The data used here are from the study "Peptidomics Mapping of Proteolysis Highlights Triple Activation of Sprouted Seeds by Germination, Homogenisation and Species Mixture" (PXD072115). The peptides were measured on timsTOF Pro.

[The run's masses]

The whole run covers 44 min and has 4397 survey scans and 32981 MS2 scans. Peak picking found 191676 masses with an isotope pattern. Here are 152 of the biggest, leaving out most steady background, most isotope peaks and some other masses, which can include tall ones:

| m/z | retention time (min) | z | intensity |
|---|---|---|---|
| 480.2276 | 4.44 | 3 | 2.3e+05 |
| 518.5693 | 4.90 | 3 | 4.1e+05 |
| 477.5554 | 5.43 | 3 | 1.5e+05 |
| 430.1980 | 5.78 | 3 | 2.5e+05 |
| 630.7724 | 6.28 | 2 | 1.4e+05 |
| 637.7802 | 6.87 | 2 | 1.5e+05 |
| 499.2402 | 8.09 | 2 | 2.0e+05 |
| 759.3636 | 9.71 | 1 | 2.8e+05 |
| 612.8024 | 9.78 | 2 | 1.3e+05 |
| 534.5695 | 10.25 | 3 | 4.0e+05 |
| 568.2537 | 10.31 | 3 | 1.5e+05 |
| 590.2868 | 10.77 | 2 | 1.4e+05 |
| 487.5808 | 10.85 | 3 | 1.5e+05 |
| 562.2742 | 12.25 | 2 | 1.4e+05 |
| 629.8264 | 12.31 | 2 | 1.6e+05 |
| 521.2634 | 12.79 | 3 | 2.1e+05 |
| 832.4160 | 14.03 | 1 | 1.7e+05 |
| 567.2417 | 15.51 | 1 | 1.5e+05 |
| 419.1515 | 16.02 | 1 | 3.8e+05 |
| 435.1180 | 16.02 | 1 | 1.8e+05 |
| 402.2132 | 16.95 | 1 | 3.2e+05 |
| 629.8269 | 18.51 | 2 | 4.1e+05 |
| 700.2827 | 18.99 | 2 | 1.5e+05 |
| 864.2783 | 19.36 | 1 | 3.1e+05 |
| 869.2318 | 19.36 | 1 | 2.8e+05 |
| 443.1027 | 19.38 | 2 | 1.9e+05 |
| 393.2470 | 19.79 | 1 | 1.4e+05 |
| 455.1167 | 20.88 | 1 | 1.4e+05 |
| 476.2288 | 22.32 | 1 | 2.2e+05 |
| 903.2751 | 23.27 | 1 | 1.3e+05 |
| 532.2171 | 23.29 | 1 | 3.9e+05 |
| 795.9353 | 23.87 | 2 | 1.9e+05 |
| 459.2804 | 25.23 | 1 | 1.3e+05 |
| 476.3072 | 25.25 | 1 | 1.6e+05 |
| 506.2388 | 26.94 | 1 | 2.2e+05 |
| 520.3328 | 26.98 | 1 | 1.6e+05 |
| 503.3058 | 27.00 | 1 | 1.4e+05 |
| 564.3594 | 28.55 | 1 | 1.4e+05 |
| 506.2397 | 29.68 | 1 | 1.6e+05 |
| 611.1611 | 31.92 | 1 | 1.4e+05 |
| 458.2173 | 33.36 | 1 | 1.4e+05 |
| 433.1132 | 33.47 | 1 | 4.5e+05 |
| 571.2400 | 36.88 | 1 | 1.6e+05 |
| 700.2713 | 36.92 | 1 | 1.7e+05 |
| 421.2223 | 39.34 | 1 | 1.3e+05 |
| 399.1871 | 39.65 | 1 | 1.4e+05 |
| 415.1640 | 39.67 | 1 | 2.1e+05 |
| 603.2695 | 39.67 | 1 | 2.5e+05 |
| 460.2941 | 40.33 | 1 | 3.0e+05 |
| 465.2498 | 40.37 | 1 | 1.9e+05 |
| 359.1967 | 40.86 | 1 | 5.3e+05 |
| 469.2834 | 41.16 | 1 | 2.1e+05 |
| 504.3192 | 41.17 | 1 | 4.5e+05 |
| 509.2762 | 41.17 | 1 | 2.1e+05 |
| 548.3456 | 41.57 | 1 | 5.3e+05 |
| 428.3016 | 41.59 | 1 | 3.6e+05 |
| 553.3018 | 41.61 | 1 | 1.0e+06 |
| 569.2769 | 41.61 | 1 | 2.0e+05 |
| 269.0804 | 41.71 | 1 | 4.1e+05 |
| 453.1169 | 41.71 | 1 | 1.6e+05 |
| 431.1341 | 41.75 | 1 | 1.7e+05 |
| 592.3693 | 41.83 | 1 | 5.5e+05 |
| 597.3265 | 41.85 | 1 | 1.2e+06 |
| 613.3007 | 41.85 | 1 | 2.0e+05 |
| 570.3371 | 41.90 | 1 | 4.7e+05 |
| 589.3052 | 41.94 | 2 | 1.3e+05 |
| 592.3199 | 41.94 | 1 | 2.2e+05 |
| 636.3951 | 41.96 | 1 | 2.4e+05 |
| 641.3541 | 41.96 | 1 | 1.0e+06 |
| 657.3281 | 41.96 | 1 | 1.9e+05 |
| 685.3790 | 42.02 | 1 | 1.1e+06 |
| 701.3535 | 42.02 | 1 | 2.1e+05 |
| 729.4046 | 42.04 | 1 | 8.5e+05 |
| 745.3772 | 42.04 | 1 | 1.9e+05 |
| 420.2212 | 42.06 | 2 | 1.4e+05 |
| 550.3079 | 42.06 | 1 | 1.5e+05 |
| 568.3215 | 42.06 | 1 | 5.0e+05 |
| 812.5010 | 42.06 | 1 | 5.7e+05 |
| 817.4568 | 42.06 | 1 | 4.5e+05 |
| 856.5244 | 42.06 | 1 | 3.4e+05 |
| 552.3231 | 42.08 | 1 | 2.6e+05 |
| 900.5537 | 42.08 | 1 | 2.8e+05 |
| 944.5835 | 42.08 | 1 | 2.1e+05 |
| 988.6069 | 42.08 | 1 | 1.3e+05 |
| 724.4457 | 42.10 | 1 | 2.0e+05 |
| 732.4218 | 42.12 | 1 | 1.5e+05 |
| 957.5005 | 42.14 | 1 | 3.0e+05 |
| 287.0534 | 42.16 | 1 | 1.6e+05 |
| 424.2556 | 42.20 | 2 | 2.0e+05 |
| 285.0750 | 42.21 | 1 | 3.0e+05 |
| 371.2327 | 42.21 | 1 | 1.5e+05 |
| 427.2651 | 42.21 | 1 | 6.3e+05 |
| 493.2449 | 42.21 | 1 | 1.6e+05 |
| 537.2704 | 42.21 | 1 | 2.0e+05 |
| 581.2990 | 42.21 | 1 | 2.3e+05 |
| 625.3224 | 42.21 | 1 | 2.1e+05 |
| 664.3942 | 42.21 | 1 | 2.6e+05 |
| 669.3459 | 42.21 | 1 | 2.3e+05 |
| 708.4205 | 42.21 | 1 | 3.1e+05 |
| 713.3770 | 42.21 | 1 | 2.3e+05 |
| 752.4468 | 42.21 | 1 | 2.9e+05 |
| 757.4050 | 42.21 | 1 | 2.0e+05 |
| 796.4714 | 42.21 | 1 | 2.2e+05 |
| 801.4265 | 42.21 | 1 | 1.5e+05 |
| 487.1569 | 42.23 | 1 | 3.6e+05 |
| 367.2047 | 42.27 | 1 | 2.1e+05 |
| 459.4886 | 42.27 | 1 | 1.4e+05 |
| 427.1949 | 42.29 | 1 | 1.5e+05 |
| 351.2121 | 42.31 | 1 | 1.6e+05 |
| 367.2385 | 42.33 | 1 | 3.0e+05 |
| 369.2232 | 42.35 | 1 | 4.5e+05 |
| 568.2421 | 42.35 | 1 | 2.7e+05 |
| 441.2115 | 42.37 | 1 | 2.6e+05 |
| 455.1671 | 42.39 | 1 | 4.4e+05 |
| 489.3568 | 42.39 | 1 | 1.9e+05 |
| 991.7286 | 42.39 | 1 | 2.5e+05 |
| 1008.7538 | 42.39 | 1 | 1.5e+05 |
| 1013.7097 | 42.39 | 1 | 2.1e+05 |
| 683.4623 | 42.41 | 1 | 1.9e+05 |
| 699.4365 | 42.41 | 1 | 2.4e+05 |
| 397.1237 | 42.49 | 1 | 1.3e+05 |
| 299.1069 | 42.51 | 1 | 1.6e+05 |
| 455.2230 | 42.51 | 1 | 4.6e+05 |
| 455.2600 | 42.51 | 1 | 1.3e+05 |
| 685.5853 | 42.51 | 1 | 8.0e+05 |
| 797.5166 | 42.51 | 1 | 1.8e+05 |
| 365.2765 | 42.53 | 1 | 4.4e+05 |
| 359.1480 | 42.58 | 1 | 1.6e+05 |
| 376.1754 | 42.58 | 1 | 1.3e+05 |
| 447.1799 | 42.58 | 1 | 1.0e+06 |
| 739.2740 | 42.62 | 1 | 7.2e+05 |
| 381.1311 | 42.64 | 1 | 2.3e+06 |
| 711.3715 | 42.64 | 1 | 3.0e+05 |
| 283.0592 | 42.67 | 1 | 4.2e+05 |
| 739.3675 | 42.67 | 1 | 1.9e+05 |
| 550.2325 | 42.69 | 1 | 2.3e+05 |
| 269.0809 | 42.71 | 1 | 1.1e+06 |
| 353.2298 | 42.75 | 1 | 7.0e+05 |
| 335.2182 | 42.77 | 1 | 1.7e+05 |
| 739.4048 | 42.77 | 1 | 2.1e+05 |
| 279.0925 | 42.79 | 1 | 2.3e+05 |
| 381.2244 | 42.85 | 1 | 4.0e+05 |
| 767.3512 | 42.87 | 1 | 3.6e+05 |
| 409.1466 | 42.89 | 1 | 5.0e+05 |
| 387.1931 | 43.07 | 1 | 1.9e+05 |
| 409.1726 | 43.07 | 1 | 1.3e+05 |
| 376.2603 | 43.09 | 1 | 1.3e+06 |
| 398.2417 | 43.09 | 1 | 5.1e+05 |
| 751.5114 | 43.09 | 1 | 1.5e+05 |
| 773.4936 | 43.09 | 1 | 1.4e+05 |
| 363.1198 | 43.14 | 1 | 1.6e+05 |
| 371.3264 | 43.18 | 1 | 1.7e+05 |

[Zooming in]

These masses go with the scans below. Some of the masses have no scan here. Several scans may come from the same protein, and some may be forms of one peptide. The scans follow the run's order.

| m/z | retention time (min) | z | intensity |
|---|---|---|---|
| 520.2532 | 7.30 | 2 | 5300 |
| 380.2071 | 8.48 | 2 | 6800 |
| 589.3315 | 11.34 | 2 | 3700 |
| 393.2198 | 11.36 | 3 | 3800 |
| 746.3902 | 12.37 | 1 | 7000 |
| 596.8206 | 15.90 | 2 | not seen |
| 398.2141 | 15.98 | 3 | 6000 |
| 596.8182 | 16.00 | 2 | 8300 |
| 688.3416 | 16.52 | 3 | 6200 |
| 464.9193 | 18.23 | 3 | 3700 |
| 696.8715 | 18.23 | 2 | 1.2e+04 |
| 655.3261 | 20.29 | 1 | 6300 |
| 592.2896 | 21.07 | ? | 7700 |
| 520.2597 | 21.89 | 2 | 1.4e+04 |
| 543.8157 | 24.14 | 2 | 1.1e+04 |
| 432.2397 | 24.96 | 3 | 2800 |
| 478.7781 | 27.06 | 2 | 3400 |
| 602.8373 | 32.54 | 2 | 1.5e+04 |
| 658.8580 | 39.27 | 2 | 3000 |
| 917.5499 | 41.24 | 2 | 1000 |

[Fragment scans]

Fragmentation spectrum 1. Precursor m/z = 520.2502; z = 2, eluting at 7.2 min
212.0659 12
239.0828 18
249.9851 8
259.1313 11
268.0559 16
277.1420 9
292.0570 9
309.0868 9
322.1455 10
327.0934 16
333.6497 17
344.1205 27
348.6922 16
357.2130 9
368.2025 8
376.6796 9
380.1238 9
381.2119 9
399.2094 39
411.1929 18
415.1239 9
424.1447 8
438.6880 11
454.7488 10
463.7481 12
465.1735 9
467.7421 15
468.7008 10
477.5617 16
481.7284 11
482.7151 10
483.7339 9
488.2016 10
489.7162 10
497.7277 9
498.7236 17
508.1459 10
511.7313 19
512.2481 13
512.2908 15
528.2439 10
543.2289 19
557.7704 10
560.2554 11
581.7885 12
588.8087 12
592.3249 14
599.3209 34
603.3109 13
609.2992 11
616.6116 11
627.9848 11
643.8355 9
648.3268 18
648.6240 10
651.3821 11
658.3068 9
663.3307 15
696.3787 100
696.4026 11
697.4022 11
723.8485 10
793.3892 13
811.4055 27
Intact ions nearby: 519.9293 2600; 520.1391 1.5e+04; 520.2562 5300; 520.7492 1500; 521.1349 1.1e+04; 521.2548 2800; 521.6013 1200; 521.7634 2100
Explained peaks: y3+ +SHR = 399.21 | y4+ +L = 512.29 | y5+ +S = 599.32 | y6+ +P = 696.38 | y6++ = 348.69 | y7+ +D = 811.41 | b3+ +NND = 344.12 | y7-H2O+ = 793.39 | b2-NH3+ = 212.07 | b3-NH3+ = 327.09 | b4-NH3+ = 424.14 | parent-NH3++ = 511.73
Interpretation: NNDPSLSHR
Conf.: 95%
Close rivals: none

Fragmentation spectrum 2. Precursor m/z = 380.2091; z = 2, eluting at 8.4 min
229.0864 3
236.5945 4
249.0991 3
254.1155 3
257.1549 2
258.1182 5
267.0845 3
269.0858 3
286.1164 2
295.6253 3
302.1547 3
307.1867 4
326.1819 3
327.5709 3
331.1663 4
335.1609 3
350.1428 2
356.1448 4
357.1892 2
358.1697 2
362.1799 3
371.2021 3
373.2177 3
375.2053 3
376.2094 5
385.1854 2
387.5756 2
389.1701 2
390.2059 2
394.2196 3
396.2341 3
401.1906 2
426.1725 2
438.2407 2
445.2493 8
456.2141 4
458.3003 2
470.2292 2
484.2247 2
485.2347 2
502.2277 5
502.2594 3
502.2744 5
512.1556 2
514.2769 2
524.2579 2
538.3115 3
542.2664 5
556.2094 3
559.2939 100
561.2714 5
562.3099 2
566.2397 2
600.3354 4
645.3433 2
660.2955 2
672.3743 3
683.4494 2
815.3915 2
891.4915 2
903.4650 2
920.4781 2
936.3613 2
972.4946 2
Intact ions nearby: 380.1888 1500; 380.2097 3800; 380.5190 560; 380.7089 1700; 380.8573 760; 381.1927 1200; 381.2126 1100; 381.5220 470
Explained peaks: y4+ = 445.25 | y5+ +G = 502.27 | y6+ +G = 559.29 | y7+ +I = 672.37 | y6-NH3+ = 542.27 | parent-H2O++ = 371.20 | int GGGN = 286.12
Interpretation: SIGGGNVR
Conf.: 99%
Close rivals: none

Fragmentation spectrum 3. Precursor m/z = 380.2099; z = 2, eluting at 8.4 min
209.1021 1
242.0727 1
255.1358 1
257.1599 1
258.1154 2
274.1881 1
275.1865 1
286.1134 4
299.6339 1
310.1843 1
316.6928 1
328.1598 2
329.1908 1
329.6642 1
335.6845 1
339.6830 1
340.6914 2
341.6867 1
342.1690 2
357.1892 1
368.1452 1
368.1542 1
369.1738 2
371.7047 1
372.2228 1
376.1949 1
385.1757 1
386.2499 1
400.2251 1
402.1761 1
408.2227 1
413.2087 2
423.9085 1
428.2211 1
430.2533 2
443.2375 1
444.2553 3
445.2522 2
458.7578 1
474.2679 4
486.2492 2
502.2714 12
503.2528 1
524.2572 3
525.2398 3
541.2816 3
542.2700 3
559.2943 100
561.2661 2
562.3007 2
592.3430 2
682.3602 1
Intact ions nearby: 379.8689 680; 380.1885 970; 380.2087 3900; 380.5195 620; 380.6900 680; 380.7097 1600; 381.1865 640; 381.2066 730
Same precursor as scan 2 and at about the same time. The peaks in common include that scan's y4+, y5+ and y6+.
Explained peaks: y2+ +VR = 274.19 | y4+ +GN = 445.25 | y5+ +G = 502.27 | y6+ +G = 559.29 | y2-NH3+ = 257.16 | y4-NH3+ = 428.22 | y6-NH3+ = 542.27 | int GGGN = 286.11 | int GGNV = 328.16
Interpretation: SIGGGNVR
Conf.: 99%
Close rivals: none

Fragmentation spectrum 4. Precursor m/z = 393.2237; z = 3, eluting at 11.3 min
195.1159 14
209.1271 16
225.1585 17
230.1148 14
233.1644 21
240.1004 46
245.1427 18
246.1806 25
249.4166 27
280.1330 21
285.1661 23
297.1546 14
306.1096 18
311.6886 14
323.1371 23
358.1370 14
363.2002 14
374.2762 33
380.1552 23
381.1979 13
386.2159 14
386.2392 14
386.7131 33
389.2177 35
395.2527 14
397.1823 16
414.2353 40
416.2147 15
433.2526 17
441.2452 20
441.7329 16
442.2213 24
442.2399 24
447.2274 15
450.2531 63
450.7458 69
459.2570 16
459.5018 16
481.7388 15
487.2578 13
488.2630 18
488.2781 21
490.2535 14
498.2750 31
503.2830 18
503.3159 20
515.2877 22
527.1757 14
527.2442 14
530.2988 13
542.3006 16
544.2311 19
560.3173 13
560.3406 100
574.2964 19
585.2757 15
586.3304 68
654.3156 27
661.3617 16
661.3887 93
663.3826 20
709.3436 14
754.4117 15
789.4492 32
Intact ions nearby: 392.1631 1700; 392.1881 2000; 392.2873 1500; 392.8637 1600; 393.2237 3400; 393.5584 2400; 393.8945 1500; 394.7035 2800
Explained peaks: y2+ +VK = 246.18 | y3+ +K = 374.28 | y4+ +E = 503.32 | y5+ +G = 560.34 | y6+ +T = 661.39 | y7+ +Q = 789.45 | y8++ +Q = 459.26 | b3+ +FLQ = 389.22 | y7-NH3++ = 386.71 | y8-H2O++ = 450.25 | y8-NH3++ = 450.75 | a2+ = 233.16 | int GEKV = 414.24 | int TGEK = 416.21
Interpretation: FLQQTGEKVK
Conf.: 99%
Close rivals: none

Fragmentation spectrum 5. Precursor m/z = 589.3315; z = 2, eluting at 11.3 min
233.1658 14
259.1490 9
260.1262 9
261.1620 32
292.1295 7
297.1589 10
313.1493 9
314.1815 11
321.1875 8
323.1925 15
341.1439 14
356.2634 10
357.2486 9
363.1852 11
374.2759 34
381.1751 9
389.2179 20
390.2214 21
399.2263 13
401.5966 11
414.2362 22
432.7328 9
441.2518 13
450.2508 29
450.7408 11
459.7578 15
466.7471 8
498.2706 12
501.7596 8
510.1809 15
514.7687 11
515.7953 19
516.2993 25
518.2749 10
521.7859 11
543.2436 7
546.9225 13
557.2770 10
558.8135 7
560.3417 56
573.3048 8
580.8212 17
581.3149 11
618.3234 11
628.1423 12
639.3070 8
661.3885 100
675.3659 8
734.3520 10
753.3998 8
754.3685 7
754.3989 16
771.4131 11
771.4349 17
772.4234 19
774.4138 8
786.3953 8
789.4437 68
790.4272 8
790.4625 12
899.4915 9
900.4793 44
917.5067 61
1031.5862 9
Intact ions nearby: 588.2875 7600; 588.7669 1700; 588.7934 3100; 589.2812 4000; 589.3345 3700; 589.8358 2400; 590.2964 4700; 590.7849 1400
Same neutral mass as scan 4, at another charge and at about the same time. Shared peaks include that scan's b3+, y3+, y5+, y6+ and y7+.
Explained peaks: y3+ +KVK = 374.28 | y5+ +GE = 560.34 | y6+ +T = 661.39 | y7+ +Q = 789.44 | y8+ +Q = 917.51 | y9++ +L = 515.80 | b2+ +FL = 261.16 | b3+ +Q = 389.22 | b5+ +QT = 618.32 | b8++ +GEK = 466.75 | y3-H2O+ = 356.26 | y3-NH3+ = 357.25 | y7-H2O+ = 771.43 | y7-NH3+ = 772.42 | y8-H2O+ = 899.49 | y8-NH3+ = 900.48 | y8-H2O++ = 450.25 | y8-NH3++ = 450.74 | a2+ = 233.17 | parent-NH3++ = 580.82 | int GEKV = 414.24 | y9++ M+1 = 516.30
Interpretation: FLQQTGEKVK
Conf.: 99%
Close rivals: none

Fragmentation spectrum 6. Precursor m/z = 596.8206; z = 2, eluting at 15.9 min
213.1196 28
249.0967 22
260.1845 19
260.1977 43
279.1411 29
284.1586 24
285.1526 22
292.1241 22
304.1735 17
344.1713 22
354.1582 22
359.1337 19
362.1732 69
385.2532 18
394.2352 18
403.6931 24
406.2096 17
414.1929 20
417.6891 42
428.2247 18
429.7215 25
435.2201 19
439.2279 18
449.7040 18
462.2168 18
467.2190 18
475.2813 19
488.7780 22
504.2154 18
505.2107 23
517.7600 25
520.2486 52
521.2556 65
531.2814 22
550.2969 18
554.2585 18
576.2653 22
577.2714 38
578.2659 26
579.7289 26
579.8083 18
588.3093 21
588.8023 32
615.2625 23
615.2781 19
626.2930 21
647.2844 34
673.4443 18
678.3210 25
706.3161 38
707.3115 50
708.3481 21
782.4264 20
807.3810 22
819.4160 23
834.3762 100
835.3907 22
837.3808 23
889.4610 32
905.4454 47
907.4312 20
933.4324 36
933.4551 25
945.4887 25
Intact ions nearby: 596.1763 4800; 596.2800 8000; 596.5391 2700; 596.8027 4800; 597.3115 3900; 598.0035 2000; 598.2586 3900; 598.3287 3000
Explained peaks: y2+ +LK = 260.20 | y8+ = 889.46 | b2+ +FR = 304.17 | b4+ +TD = 520.25 | b5+ +G = 577.27 | b6+ +E = 706.32 | b7+ +Q = 834.38 | b7++ = 417.69 | b8+ +V = 933.43 | b8++ = 467.22 | a6+ = 678.32 | a8+ = 905.45 | parent-NH3++ = 588.31
Interpretation: FRTDGEQVLK
Conf.: 99%
Close rivals: none

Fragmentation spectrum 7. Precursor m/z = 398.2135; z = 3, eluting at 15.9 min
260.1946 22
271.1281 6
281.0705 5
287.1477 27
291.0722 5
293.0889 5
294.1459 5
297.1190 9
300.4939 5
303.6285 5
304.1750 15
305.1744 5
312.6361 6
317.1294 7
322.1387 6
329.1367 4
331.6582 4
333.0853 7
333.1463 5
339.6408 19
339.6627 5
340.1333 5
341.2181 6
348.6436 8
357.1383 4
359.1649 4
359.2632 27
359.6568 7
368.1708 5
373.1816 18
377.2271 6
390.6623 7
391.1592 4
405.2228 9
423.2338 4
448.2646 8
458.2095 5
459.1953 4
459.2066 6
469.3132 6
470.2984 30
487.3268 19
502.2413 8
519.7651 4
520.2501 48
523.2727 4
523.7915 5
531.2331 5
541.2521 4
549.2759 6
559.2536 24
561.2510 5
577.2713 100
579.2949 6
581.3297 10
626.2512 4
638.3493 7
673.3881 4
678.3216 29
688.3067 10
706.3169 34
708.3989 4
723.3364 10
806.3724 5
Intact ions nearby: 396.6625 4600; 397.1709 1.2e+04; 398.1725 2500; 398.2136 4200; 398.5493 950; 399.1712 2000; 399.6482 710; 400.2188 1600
The same neutral mass as scan 6, at another charge and at about the same time. Recurring here: that scan's b2+, b4+, b5+, b6+ and y2+.
Explained peaks: y2+ +LK = 260.19 | y3+ +V = 359.26 | y4+ +Q = 487.33 | y6+ +GE = 673.39 | b2+ +FR = 304.18 | b3+ +T = 405.22 | b4+ +D = 520.25 | b5+ +G = 577.27 | b6+ +E = 706.32 | y4-H2O+ = 469.31 | y4-NH3+ = 470.30 | b2-NH3+ = 287.15 | b4-H2O+ = 502.24 | b5-H2O+ = 559.25 | b6-H2O+ = 688.31 | a3+ = 377.23 | a5+ = 549.28 | a6+ = 678.32 | int QVL = 341.22 | int RTD = 373.18
Interpretation: FRTDGEQVLK
Conf.: 99%
Close rivals: none

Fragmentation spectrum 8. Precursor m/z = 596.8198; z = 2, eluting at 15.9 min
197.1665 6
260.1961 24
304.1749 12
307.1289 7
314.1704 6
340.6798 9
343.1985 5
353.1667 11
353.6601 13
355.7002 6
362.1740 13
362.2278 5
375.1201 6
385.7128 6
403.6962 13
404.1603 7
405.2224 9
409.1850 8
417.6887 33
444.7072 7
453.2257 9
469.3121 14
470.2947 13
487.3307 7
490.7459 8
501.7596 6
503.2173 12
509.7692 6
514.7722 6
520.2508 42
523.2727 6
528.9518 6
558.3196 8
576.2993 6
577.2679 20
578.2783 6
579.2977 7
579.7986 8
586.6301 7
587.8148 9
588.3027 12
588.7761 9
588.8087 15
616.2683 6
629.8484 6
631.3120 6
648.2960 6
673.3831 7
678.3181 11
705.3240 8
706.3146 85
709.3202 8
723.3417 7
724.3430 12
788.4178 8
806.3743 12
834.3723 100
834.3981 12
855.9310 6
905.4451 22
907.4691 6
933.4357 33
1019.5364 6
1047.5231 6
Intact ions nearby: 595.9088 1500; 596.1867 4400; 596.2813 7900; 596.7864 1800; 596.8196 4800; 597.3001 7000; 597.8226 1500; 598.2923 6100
Same precursor as scan 6 and at about the same time. Recurring here: that scan's b2+, b4+, b5+, b6+, b7+, b7++, b8+ and y2+.
Explained peaks: y2+ +LK = 260.20 | y4+ +QV = 487.33 | y6+ +GE = 673.38 | y7+ +D = 788.42 | b2+ +FR = 304.17 | b3+ +T = 405.22 | b4+ +D = 520.25 | b5+ +G = 577.27 | b6+ +E = 706.31 | b6++ = 353.66 | b7+ +Q = 834.37 | b7++ = 417.69 | b8+ +V = 933.44 | y4-H2O+ = 469.31 | y4-NH3+ = 470.29 | y9-NH3++ = 514.77 | b4-NH3+ = 503.22 | a6+ = 678.32 | a7+ = 806.37 | a8+ = 905.45 | parent-H2O++ = 587.81 | parent-NH3++ = 588.30 | parent-NH3++ M+1 = 588.81
Interpretation: FRTDGEQVLK
Conf.: 99%
Close rivals: none

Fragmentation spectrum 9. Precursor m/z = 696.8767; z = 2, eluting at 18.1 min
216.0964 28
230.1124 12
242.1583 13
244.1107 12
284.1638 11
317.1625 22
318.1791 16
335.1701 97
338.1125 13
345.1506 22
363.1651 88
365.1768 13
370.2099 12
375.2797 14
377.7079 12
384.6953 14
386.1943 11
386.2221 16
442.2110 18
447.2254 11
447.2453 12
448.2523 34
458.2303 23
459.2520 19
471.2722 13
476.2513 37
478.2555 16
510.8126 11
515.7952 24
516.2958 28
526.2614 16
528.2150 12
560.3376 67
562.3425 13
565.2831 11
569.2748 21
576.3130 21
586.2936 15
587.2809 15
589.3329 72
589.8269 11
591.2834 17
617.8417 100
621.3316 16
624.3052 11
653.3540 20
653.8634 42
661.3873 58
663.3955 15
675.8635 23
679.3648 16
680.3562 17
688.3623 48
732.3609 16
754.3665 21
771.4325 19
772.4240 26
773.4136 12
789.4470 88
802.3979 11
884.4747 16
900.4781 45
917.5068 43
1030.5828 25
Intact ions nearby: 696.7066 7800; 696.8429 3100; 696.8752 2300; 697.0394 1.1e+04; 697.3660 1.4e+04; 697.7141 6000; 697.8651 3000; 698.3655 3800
Against scan 4, the neutral mass is about 215.09 Da heavier. Recurring here: scan 4's y5+, y6+, y7+ and y8++.
Explained peaks: y5+ = 560.34 | y6+ +T = 661.39 | y7+ +Q = 789.45 | y8+ +Q = 917.51 | y8++ = 459.25 | y9+ +L = 1030.58 | y9++ = 515.80 | y10++ +F = 589.33 | y11++ +G = 617.84 | y12++ +A = 653.35 | b3+ +SAG = 216.10 | b4+ +F = 363.17 | b5+ +L = 476.25 | b7+ +QQ = 732.36 | y7-H2O+ = 771.43 | y7-NH3+ = 772.42 | y7-H2O++ = 386.22 | y8-NH3+ = 900.48 | b4-H2O+ = 345.15 | b6-H2O+ = 586.29 | b6-NH3+ = 587.28 | b11-H2O++ = 565.28 | a4+ = 335.17 | a5+ = 448.25 | parent-NH3++ = 688.36 | int QT = 230.11 | int GFL = 318.18 | int LQQ = 370.21 | y9++ M+1 = 516.30
Interpretation: SAGFLQQTGEKVK
Conf.: 99%
Close rivals: none

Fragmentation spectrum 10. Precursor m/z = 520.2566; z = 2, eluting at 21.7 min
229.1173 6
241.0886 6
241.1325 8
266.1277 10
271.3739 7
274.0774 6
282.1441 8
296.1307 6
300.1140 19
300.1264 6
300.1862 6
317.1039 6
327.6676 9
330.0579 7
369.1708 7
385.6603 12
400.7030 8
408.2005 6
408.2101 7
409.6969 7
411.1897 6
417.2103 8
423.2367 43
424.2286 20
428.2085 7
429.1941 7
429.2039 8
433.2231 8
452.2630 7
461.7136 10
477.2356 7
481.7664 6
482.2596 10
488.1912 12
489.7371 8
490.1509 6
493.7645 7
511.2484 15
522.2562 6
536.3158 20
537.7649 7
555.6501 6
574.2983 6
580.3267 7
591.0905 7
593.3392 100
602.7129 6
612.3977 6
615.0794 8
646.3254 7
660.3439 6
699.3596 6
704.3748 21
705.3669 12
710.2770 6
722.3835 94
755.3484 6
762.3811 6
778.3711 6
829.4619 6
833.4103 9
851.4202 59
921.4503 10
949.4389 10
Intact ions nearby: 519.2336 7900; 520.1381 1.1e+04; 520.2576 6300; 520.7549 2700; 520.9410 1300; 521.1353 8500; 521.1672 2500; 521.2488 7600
Explained peaks: y3+ +TFR = 423.24 | y4+ +L = 536.32 | y5+ +G = 593.34 | y6+ +E = 722.38 | y7+ +E = 851.42 | y6-H2O+ = 704.37 | y6-NH3+ = 705.37 | y7-H2O+ = 833.41 | y7-H2O++ = 417.21 | b3-H2O+ = 300.11 | parent-H2O++ = 511.25 | int EEGL = 429.19
Interpretation: TSEEGLTFR
Conf.: 99%
Close rivals: none

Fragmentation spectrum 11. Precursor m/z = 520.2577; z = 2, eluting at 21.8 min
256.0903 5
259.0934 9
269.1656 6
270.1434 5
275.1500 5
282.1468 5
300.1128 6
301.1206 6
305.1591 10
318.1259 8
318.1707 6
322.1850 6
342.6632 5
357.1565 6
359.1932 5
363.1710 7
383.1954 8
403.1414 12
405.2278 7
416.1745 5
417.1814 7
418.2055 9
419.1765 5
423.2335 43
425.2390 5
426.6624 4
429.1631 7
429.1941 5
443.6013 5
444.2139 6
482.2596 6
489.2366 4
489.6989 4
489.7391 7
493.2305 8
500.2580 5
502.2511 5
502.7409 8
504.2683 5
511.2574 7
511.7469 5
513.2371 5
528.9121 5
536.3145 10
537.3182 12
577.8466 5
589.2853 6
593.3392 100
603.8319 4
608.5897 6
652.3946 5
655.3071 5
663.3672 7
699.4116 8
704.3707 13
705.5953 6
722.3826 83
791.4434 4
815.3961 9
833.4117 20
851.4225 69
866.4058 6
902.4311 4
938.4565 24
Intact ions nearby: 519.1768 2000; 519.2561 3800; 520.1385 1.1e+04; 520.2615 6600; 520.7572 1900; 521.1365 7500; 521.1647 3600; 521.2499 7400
Same precursor as scan 10 and at about the same time. Shared peaks include scan 10's y3+, y4+, y5+, y6+ and y7+.
Explained peaks: y2+ +FR = 322.19 | y3+ +T = 423.23 | y4+ +L = 536.31 | y5+ +G = 593.34 | y6+ +E = 722.38 | y7+ +E = 851.42 | y8+ +S = 938.46 | b3+ +TSE = 318.13 | y2-NH3+ = 305.16 | y3-H2O+ = 405.23 | y6-H2O+ = 704.37 | y7-H2O+ = 833.41 | b4-H2O+ = 429.16 | parent-H2O++ = 511.26 | parent-NH3++ = 511.75 | int EE = 259.09 | int SEEG = 403.14 | int EEGL = 429.19
Interpretation: TSEEGLTFR
Conf.: 99%
Close rivals: none

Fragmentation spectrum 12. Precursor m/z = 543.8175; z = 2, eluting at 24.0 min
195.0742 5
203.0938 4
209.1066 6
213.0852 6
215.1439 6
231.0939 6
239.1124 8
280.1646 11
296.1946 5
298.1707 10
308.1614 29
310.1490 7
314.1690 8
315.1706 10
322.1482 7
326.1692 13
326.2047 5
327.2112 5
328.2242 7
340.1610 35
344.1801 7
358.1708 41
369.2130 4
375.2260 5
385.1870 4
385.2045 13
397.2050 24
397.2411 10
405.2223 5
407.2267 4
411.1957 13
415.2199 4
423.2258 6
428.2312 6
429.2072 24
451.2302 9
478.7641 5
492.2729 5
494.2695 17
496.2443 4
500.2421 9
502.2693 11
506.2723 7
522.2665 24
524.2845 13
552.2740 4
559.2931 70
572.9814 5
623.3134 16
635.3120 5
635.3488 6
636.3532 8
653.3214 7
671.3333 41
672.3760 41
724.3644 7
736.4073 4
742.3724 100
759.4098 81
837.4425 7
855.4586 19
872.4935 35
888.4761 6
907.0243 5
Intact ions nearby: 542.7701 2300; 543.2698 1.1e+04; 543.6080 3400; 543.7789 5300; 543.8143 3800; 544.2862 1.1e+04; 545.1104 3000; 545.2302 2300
Relative to scan 2, the neutral mass is about 327.22 Da heavier. Shared peaks include scan 2's y5+, y6+ and y7+.
Explained peaks: y5+ = 502.27 | y6+ +G = 559.29 | y7+ +I = 672.38 | y8+ +S = 759.41 | y9+ +I = 872.49 | b3+ +TII = 328.22 | y9-NH3+ = 855.46 | b4-H2O+ = 397.24
Interpretation: TIISIGGGNVR
Conf.: 99%
Close rivals: none

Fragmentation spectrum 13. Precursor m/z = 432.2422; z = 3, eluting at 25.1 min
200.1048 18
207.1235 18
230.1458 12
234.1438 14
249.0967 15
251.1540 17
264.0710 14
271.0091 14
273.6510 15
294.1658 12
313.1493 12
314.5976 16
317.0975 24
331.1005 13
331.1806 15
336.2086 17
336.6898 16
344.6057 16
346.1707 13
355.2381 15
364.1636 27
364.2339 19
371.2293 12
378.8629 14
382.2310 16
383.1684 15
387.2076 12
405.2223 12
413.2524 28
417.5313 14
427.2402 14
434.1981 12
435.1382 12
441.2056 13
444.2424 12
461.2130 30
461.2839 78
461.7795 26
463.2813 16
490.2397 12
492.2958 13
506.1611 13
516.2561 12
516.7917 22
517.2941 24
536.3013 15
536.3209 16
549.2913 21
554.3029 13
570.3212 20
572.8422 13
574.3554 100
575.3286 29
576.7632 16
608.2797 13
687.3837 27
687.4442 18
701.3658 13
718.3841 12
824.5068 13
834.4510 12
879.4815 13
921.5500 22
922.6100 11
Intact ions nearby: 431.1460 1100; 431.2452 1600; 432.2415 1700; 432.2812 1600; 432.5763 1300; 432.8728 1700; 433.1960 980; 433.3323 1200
Explained peaks: y2+ +SK = 234.14 | y5+ +IQV = 574.36 | y6+ +I = 687.44 | y7+ +H = 824.51 | y8+ +P = 921.55 | y8++ = 461.28 | b5+ = 608.28 | b7+ +II = 834.45 | y4-NH3+ = 444.24 | y9-H2O++ = 516.79 | y9-NH3++ = 517.29 | a3+ = 346.17 | int EPH = 364.16 | int HII = 364.23 | int PEPH = 461.21 | int HIIQ = 492.30 | int PEPHII = 687.38
Interpretation: FPEPHIIQVSK
Conf.: 99%
Close rivals: none

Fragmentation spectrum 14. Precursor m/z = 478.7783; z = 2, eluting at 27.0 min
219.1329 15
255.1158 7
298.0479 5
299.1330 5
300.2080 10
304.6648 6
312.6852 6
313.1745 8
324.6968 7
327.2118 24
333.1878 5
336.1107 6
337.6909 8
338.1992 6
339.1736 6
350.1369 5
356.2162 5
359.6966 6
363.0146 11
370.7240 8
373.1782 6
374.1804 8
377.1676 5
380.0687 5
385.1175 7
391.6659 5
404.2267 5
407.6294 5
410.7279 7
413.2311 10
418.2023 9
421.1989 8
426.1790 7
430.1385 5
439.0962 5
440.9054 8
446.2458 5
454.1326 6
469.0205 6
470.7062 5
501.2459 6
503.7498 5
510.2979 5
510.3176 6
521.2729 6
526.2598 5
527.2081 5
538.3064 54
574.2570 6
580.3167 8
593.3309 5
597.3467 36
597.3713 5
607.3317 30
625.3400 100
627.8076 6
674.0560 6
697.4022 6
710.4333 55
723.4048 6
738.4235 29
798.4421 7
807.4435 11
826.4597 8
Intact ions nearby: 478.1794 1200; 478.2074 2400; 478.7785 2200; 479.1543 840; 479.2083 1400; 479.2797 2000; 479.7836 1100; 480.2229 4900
Explained peaks: y2+ +SI = 219.13 | b3+ +RGI = 327.21 | b5+ +PN = 538.31 | b6+ +S = 625.34 | b6++ = 313.17 | b7+ +I = 738.42 | b8++ +S = 413.23 | b6-H2O+ = 607.33 | b8-H2O+ = 807.44 | b8-H2O++ = 404.23 | a6+ = 597.35 | a7+ = 710.43 | int PNS = 299.13
Interpretation: RGIPNSISI
Conf.: 99%
Close rivals: none

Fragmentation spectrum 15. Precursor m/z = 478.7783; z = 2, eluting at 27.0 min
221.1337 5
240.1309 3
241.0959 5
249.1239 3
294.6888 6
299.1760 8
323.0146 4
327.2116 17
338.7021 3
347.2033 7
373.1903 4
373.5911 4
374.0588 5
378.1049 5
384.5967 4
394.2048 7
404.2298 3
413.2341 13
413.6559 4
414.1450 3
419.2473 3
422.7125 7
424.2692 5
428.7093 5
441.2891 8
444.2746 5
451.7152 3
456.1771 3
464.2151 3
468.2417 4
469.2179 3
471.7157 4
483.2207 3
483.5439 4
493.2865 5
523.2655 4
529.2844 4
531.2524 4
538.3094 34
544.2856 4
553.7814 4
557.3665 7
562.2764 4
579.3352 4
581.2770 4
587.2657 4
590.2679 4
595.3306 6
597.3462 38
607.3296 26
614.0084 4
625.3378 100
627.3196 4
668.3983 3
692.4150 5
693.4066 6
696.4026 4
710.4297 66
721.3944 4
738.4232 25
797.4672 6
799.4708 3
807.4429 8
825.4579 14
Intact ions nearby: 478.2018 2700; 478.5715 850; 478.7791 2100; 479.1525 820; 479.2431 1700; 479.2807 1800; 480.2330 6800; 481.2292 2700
Same precursor as scan 14 and at about the same time. Recurring here: scan 14's b3+, b5+, b6+, b7+ and b8++.
Explained peaks: y4+ = 419.25 | b3+ +RGI = 327.21 | b4+ +P = 424.27 | b5+ +N = 538.31 | b6+ +S = 625.34 | b7+ +I = 738.42 | b8+ +S = 825.46 | b8++ = 413.23 | b6-H2O+ = 607.33 | b7-NH3+ = 721.39 | b8-H2O+ = 807.44 | b8-H2O++ = 404.23 | a6+ = 597.35 | a7+ = 710.43
Interpretation: RGIPNSISI
Conf.: 99%
Close rivals: none

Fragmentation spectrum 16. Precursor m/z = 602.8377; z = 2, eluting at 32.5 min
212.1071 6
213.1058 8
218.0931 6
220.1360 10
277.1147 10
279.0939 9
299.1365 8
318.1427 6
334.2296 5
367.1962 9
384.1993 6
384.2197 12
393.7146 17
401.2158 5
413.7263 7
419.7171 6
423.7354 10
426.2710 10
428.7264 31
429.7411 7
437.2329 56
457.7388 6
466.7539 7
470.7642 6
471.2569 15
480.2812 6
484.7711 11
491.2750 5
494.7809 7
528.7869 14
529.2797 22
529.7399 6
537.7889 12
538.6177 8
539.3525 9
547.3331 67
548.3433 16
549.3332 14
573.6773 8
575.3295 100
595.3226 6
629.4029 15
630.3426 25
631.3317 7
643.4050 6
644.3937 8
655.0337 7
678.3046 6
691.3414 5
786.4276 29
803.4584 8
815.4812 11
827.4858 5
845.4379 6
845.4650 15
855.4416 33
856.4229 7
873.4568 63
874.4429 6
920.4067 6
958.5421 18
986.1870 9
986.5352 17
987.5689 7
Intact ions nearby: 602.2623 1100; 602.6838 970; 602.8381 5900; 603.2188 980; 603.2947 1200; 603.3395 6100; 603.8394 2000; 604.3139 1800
Relative to scan 14, the neutral mass is about 248.12 Da heavier. Shifted by that mass, divided by the ion's charge: scan 14's b3+ to 575.33 (b5+ here), b5+ to 786.43 (b7+ here), b6+ to 873.46 (b8+ here), b6++ to 437.23 (b8++ here), b7+ to 986.54 (b9+ here).
Explained peaks: y6+ = 630.34 | b5+ = 575.33 | b7+ +PN = 786.43 | b7++ = 393.71 | b8+ +S = 873.46 | b8++ = 437.23 | b9+ +I = 986.54 | b8-H2O+ = 855.44 | b8-NH3+ = 856.42 | b8-NH3++ = 428.73 | b9-H2O++ = 484.77 | b10-NH3++ = 528.79 | a5+ = 547.33 | a8+ = 845.47 | a9+ = 958.54 | int PNS = 299.14
Interpretation: TFRGIPNSISI
Conf.: 85%
Close rivals: none

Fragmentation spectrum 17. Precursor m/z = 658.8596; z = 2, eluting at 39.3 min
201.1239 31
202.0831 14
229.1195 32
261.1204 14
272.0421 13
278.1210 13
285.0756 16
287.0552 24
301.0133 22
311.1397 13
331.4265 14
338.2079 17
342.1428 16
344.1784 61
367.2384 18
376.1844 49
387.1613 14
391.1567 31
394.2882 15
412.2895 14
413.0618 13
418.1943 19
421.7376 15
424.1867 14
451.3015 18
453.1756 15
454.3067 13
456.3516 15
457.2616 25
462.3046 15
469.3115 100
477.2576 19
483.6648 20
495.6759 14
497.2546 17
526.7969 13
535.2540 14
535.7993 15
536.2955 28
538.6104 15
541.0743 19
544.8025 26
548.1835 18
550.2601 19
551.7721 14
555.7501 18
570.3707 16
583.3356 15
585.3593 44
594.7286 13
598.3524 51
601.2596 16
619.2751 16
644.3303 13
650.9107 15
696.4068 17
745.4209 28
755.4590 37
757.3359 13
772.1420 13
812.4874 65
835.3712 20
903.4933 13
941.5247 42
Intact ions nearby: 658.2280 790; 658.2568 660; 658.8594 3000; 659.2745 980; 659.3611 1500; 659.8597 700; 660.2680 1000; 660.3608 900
Explained peaks: y3+ +PLD = 344.18 | y4+ +L = 457.26 | y5+ +K = 585.36 | y7+ +GI = 755.46 | y8+ +G = 812.49 | y9+ +E = 941.52 | y10++ +F = 544.80 | b2+ +DL = 229.12 | b3+ +F = 376.18 | b6+ +EGG = 619.28 | b10++ = 535.80 | y10-NH3++ = 536.30 | b6-H2O+ = 601.26 | b10-H2O++ = 526.80 | b11-H2O++ = 583.34 | a2+ = 201.12 | int GIKL = 412.29
Interpretation: DLFEGGIKLPLD
Conf.: 99%
Close rivals: none

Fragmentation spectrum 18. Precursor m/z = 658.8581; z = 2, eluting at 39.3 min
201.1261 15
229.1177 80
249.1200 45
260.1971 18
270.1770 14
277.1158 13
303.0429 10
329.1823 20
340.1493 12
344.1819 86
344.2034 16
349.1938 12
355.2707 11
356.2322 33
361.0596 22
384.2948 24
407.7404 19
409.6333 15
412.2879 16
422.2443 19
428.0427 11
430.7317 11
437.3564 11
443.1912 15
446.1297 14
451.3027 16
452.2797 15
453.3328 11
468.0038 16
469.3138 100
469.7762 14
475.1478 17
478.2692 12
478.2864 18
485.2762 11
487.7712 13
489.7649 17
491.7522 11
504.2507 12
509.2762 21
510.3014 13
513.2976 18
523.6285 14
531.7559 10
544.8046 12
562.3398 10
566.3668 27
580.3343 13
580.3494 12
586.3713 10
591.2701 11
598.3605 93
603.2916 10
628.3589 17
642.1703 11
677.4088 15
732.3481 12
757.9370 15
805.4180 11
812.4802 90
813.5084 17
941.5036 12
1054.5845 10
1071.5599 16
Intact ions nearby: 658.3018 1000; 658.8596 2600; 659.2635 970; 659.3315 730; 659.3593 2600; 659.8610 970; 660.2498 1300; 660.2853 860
Explained peaks: y3+ +PLD = 344.18 | y8+ = 812.48 | y10++ +FE = 544.80 | b2+ +DL = 229.12 | b7+ = 732.35 | b8++ +K = 430.73 | y10-NH3+ = 1071.56 | b9-H2O++ = 478.27 | a2+ = 201.13 | int IKL = 355.27
Interpretation: DLFEGGIKLPLD
Conf.: 25%
Close rivals: none

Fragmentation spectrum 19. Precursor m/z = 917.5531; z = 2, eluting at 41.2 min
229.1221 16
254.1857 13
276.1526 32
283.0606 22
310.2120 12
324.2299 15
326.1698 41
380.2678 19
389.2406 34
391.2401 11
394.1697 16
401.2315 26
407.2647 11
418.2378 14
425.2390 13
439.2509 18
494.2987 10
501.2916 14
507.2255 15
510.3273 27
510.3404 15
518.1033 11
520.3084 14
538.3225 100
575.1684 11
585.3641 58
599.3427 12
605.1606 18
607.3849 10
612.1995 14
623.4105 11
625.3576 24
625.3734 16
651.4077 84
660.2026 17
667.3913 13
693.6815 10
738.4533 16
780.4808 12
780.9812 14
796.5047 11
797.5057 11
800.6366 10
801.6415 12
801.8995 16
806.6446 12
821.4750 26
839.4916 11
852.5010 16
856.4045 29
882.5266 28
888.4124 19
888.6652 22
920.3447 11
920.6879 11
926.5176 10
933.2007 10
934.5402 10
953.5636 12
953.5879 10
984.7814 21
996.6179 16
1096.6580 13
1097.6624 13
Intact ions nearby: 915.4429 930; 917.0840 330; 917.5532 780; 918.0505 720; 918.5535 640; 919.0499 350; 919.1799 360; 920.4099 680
Explained peaks: y2+ +KE = 276.15 | y3+ +I = 389.24 | y5+ +PV = 585.36 | y8+ +SPL = 882.53 | y10+ +TI = 1096.66 | b3+ +LPL = 324.23 | b4+ +D = 439.25 | b5+ +V = 538.32 | b6+ +I = 651.41 | b7+ +S = 738.45 | b8+ +T = 839.49 | y16-NH3++ = 852.50 | b5-H2O+ = 520.31 | b8-H2O+ = 821.48 | a5+ = 510.33 | a6+ = 623.41 | int LPV = 310.21 | int PLD = 326.17 | int PLPV = 407.26 | int PLDV = 425.24 | int PLDVIS = 625.36 | y10+ M+1 = 1097.66
Interpretation: LPLDVISTISPLPVIKE
Conf.: 98%
Close rivals: none

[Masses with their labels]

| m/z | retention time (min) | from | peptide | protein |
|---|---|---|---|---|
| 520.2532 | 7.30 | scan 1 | NNDPSLSHR | Lipoxygenase (A0A3Q7YAD4) |
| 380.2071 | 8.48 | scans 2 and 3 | SIGGGNVR | Lipoxygenase (A0A3Q7YAD4) |
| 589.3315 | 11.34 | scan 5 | FLQQTGEKVK | Late embryogenesis abundant protein 1 (O49816) |
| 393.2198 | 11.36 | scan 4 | FLQQTGEKVK | Late embryogenesis abundant protein 1 (O49816) |
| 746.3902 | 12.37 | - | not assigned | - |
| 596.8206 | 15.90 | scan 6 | FRTDGEQVLK | Lipoxygenase (A0A3Q7YAD4) |
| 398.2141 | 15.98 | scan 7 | FRTDGEQVLK | Lipoxygenase (A0A3Q7YAD4) |
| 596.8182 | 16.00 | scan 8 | FRTDGEQVLK | Lipoxygenase (A0A3Q7YAD4) |
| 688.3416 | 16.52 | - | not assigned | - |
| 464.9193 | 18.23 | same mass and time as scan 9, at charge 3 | SAGFLQQTGEKVK | Late embryogenesis abundant protein 1 (O49816) |
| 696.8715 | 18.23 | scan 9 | SAGFLQQTGEKVK | Late embryogenesis abundant protein 1 (O49816) |
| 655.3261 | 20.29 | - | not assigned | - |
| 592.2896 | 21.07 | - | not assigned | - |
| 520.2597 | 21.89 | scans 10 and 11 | TSEEGLTFR | Lipoxygenase (A0A3Q7YAD4) |
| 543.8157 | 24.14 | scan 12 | TIISIGGGNVR | Lipoxygenase (A0A3Q7YAD4) |
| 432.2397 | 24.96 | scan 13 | FPEPHIIQVSK | Lipoxygenase (A0A3Q7YAD4) |
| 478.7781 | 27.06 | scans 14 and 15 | RGIPNSISI | Lipoxygenase (A0A3Q7YAD4) (or a close relative) |
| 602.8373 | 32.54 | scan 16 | TFRGIPNSISI | Lipoxygenase (A0A3Q7YAD4) (or a close relative) |
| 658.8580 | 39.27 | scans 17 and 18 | DLFEGGIKLPLD | Lipoxygenase (A0A3Q7YAD4) |
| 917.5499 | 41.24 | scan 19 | LPLDVISTISPLPVIKE | Lipoxygenase (A0A3Q7YAD4) |

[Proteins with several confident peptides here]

- Scans 1, 2, 3, 6, 7, 8, 10, 11, 12, 13, 14, 15, 16, 17 and 19: 10 peptides of Lipoxygenase (LOC101491605, A0A3Q7YAD4). These scans cover residues 31-41, 313-337, 339-359, 821-829 and 843-859 of its 859 residues. 2 of the peptides could also come from a close relative. Scan 18 may belong here too.
- Scans 4, 5 and 9: 2 peptides of Late embryogenesis abundant protein 1 (O49816). These scans cover residues 134-146 of its 177 residues.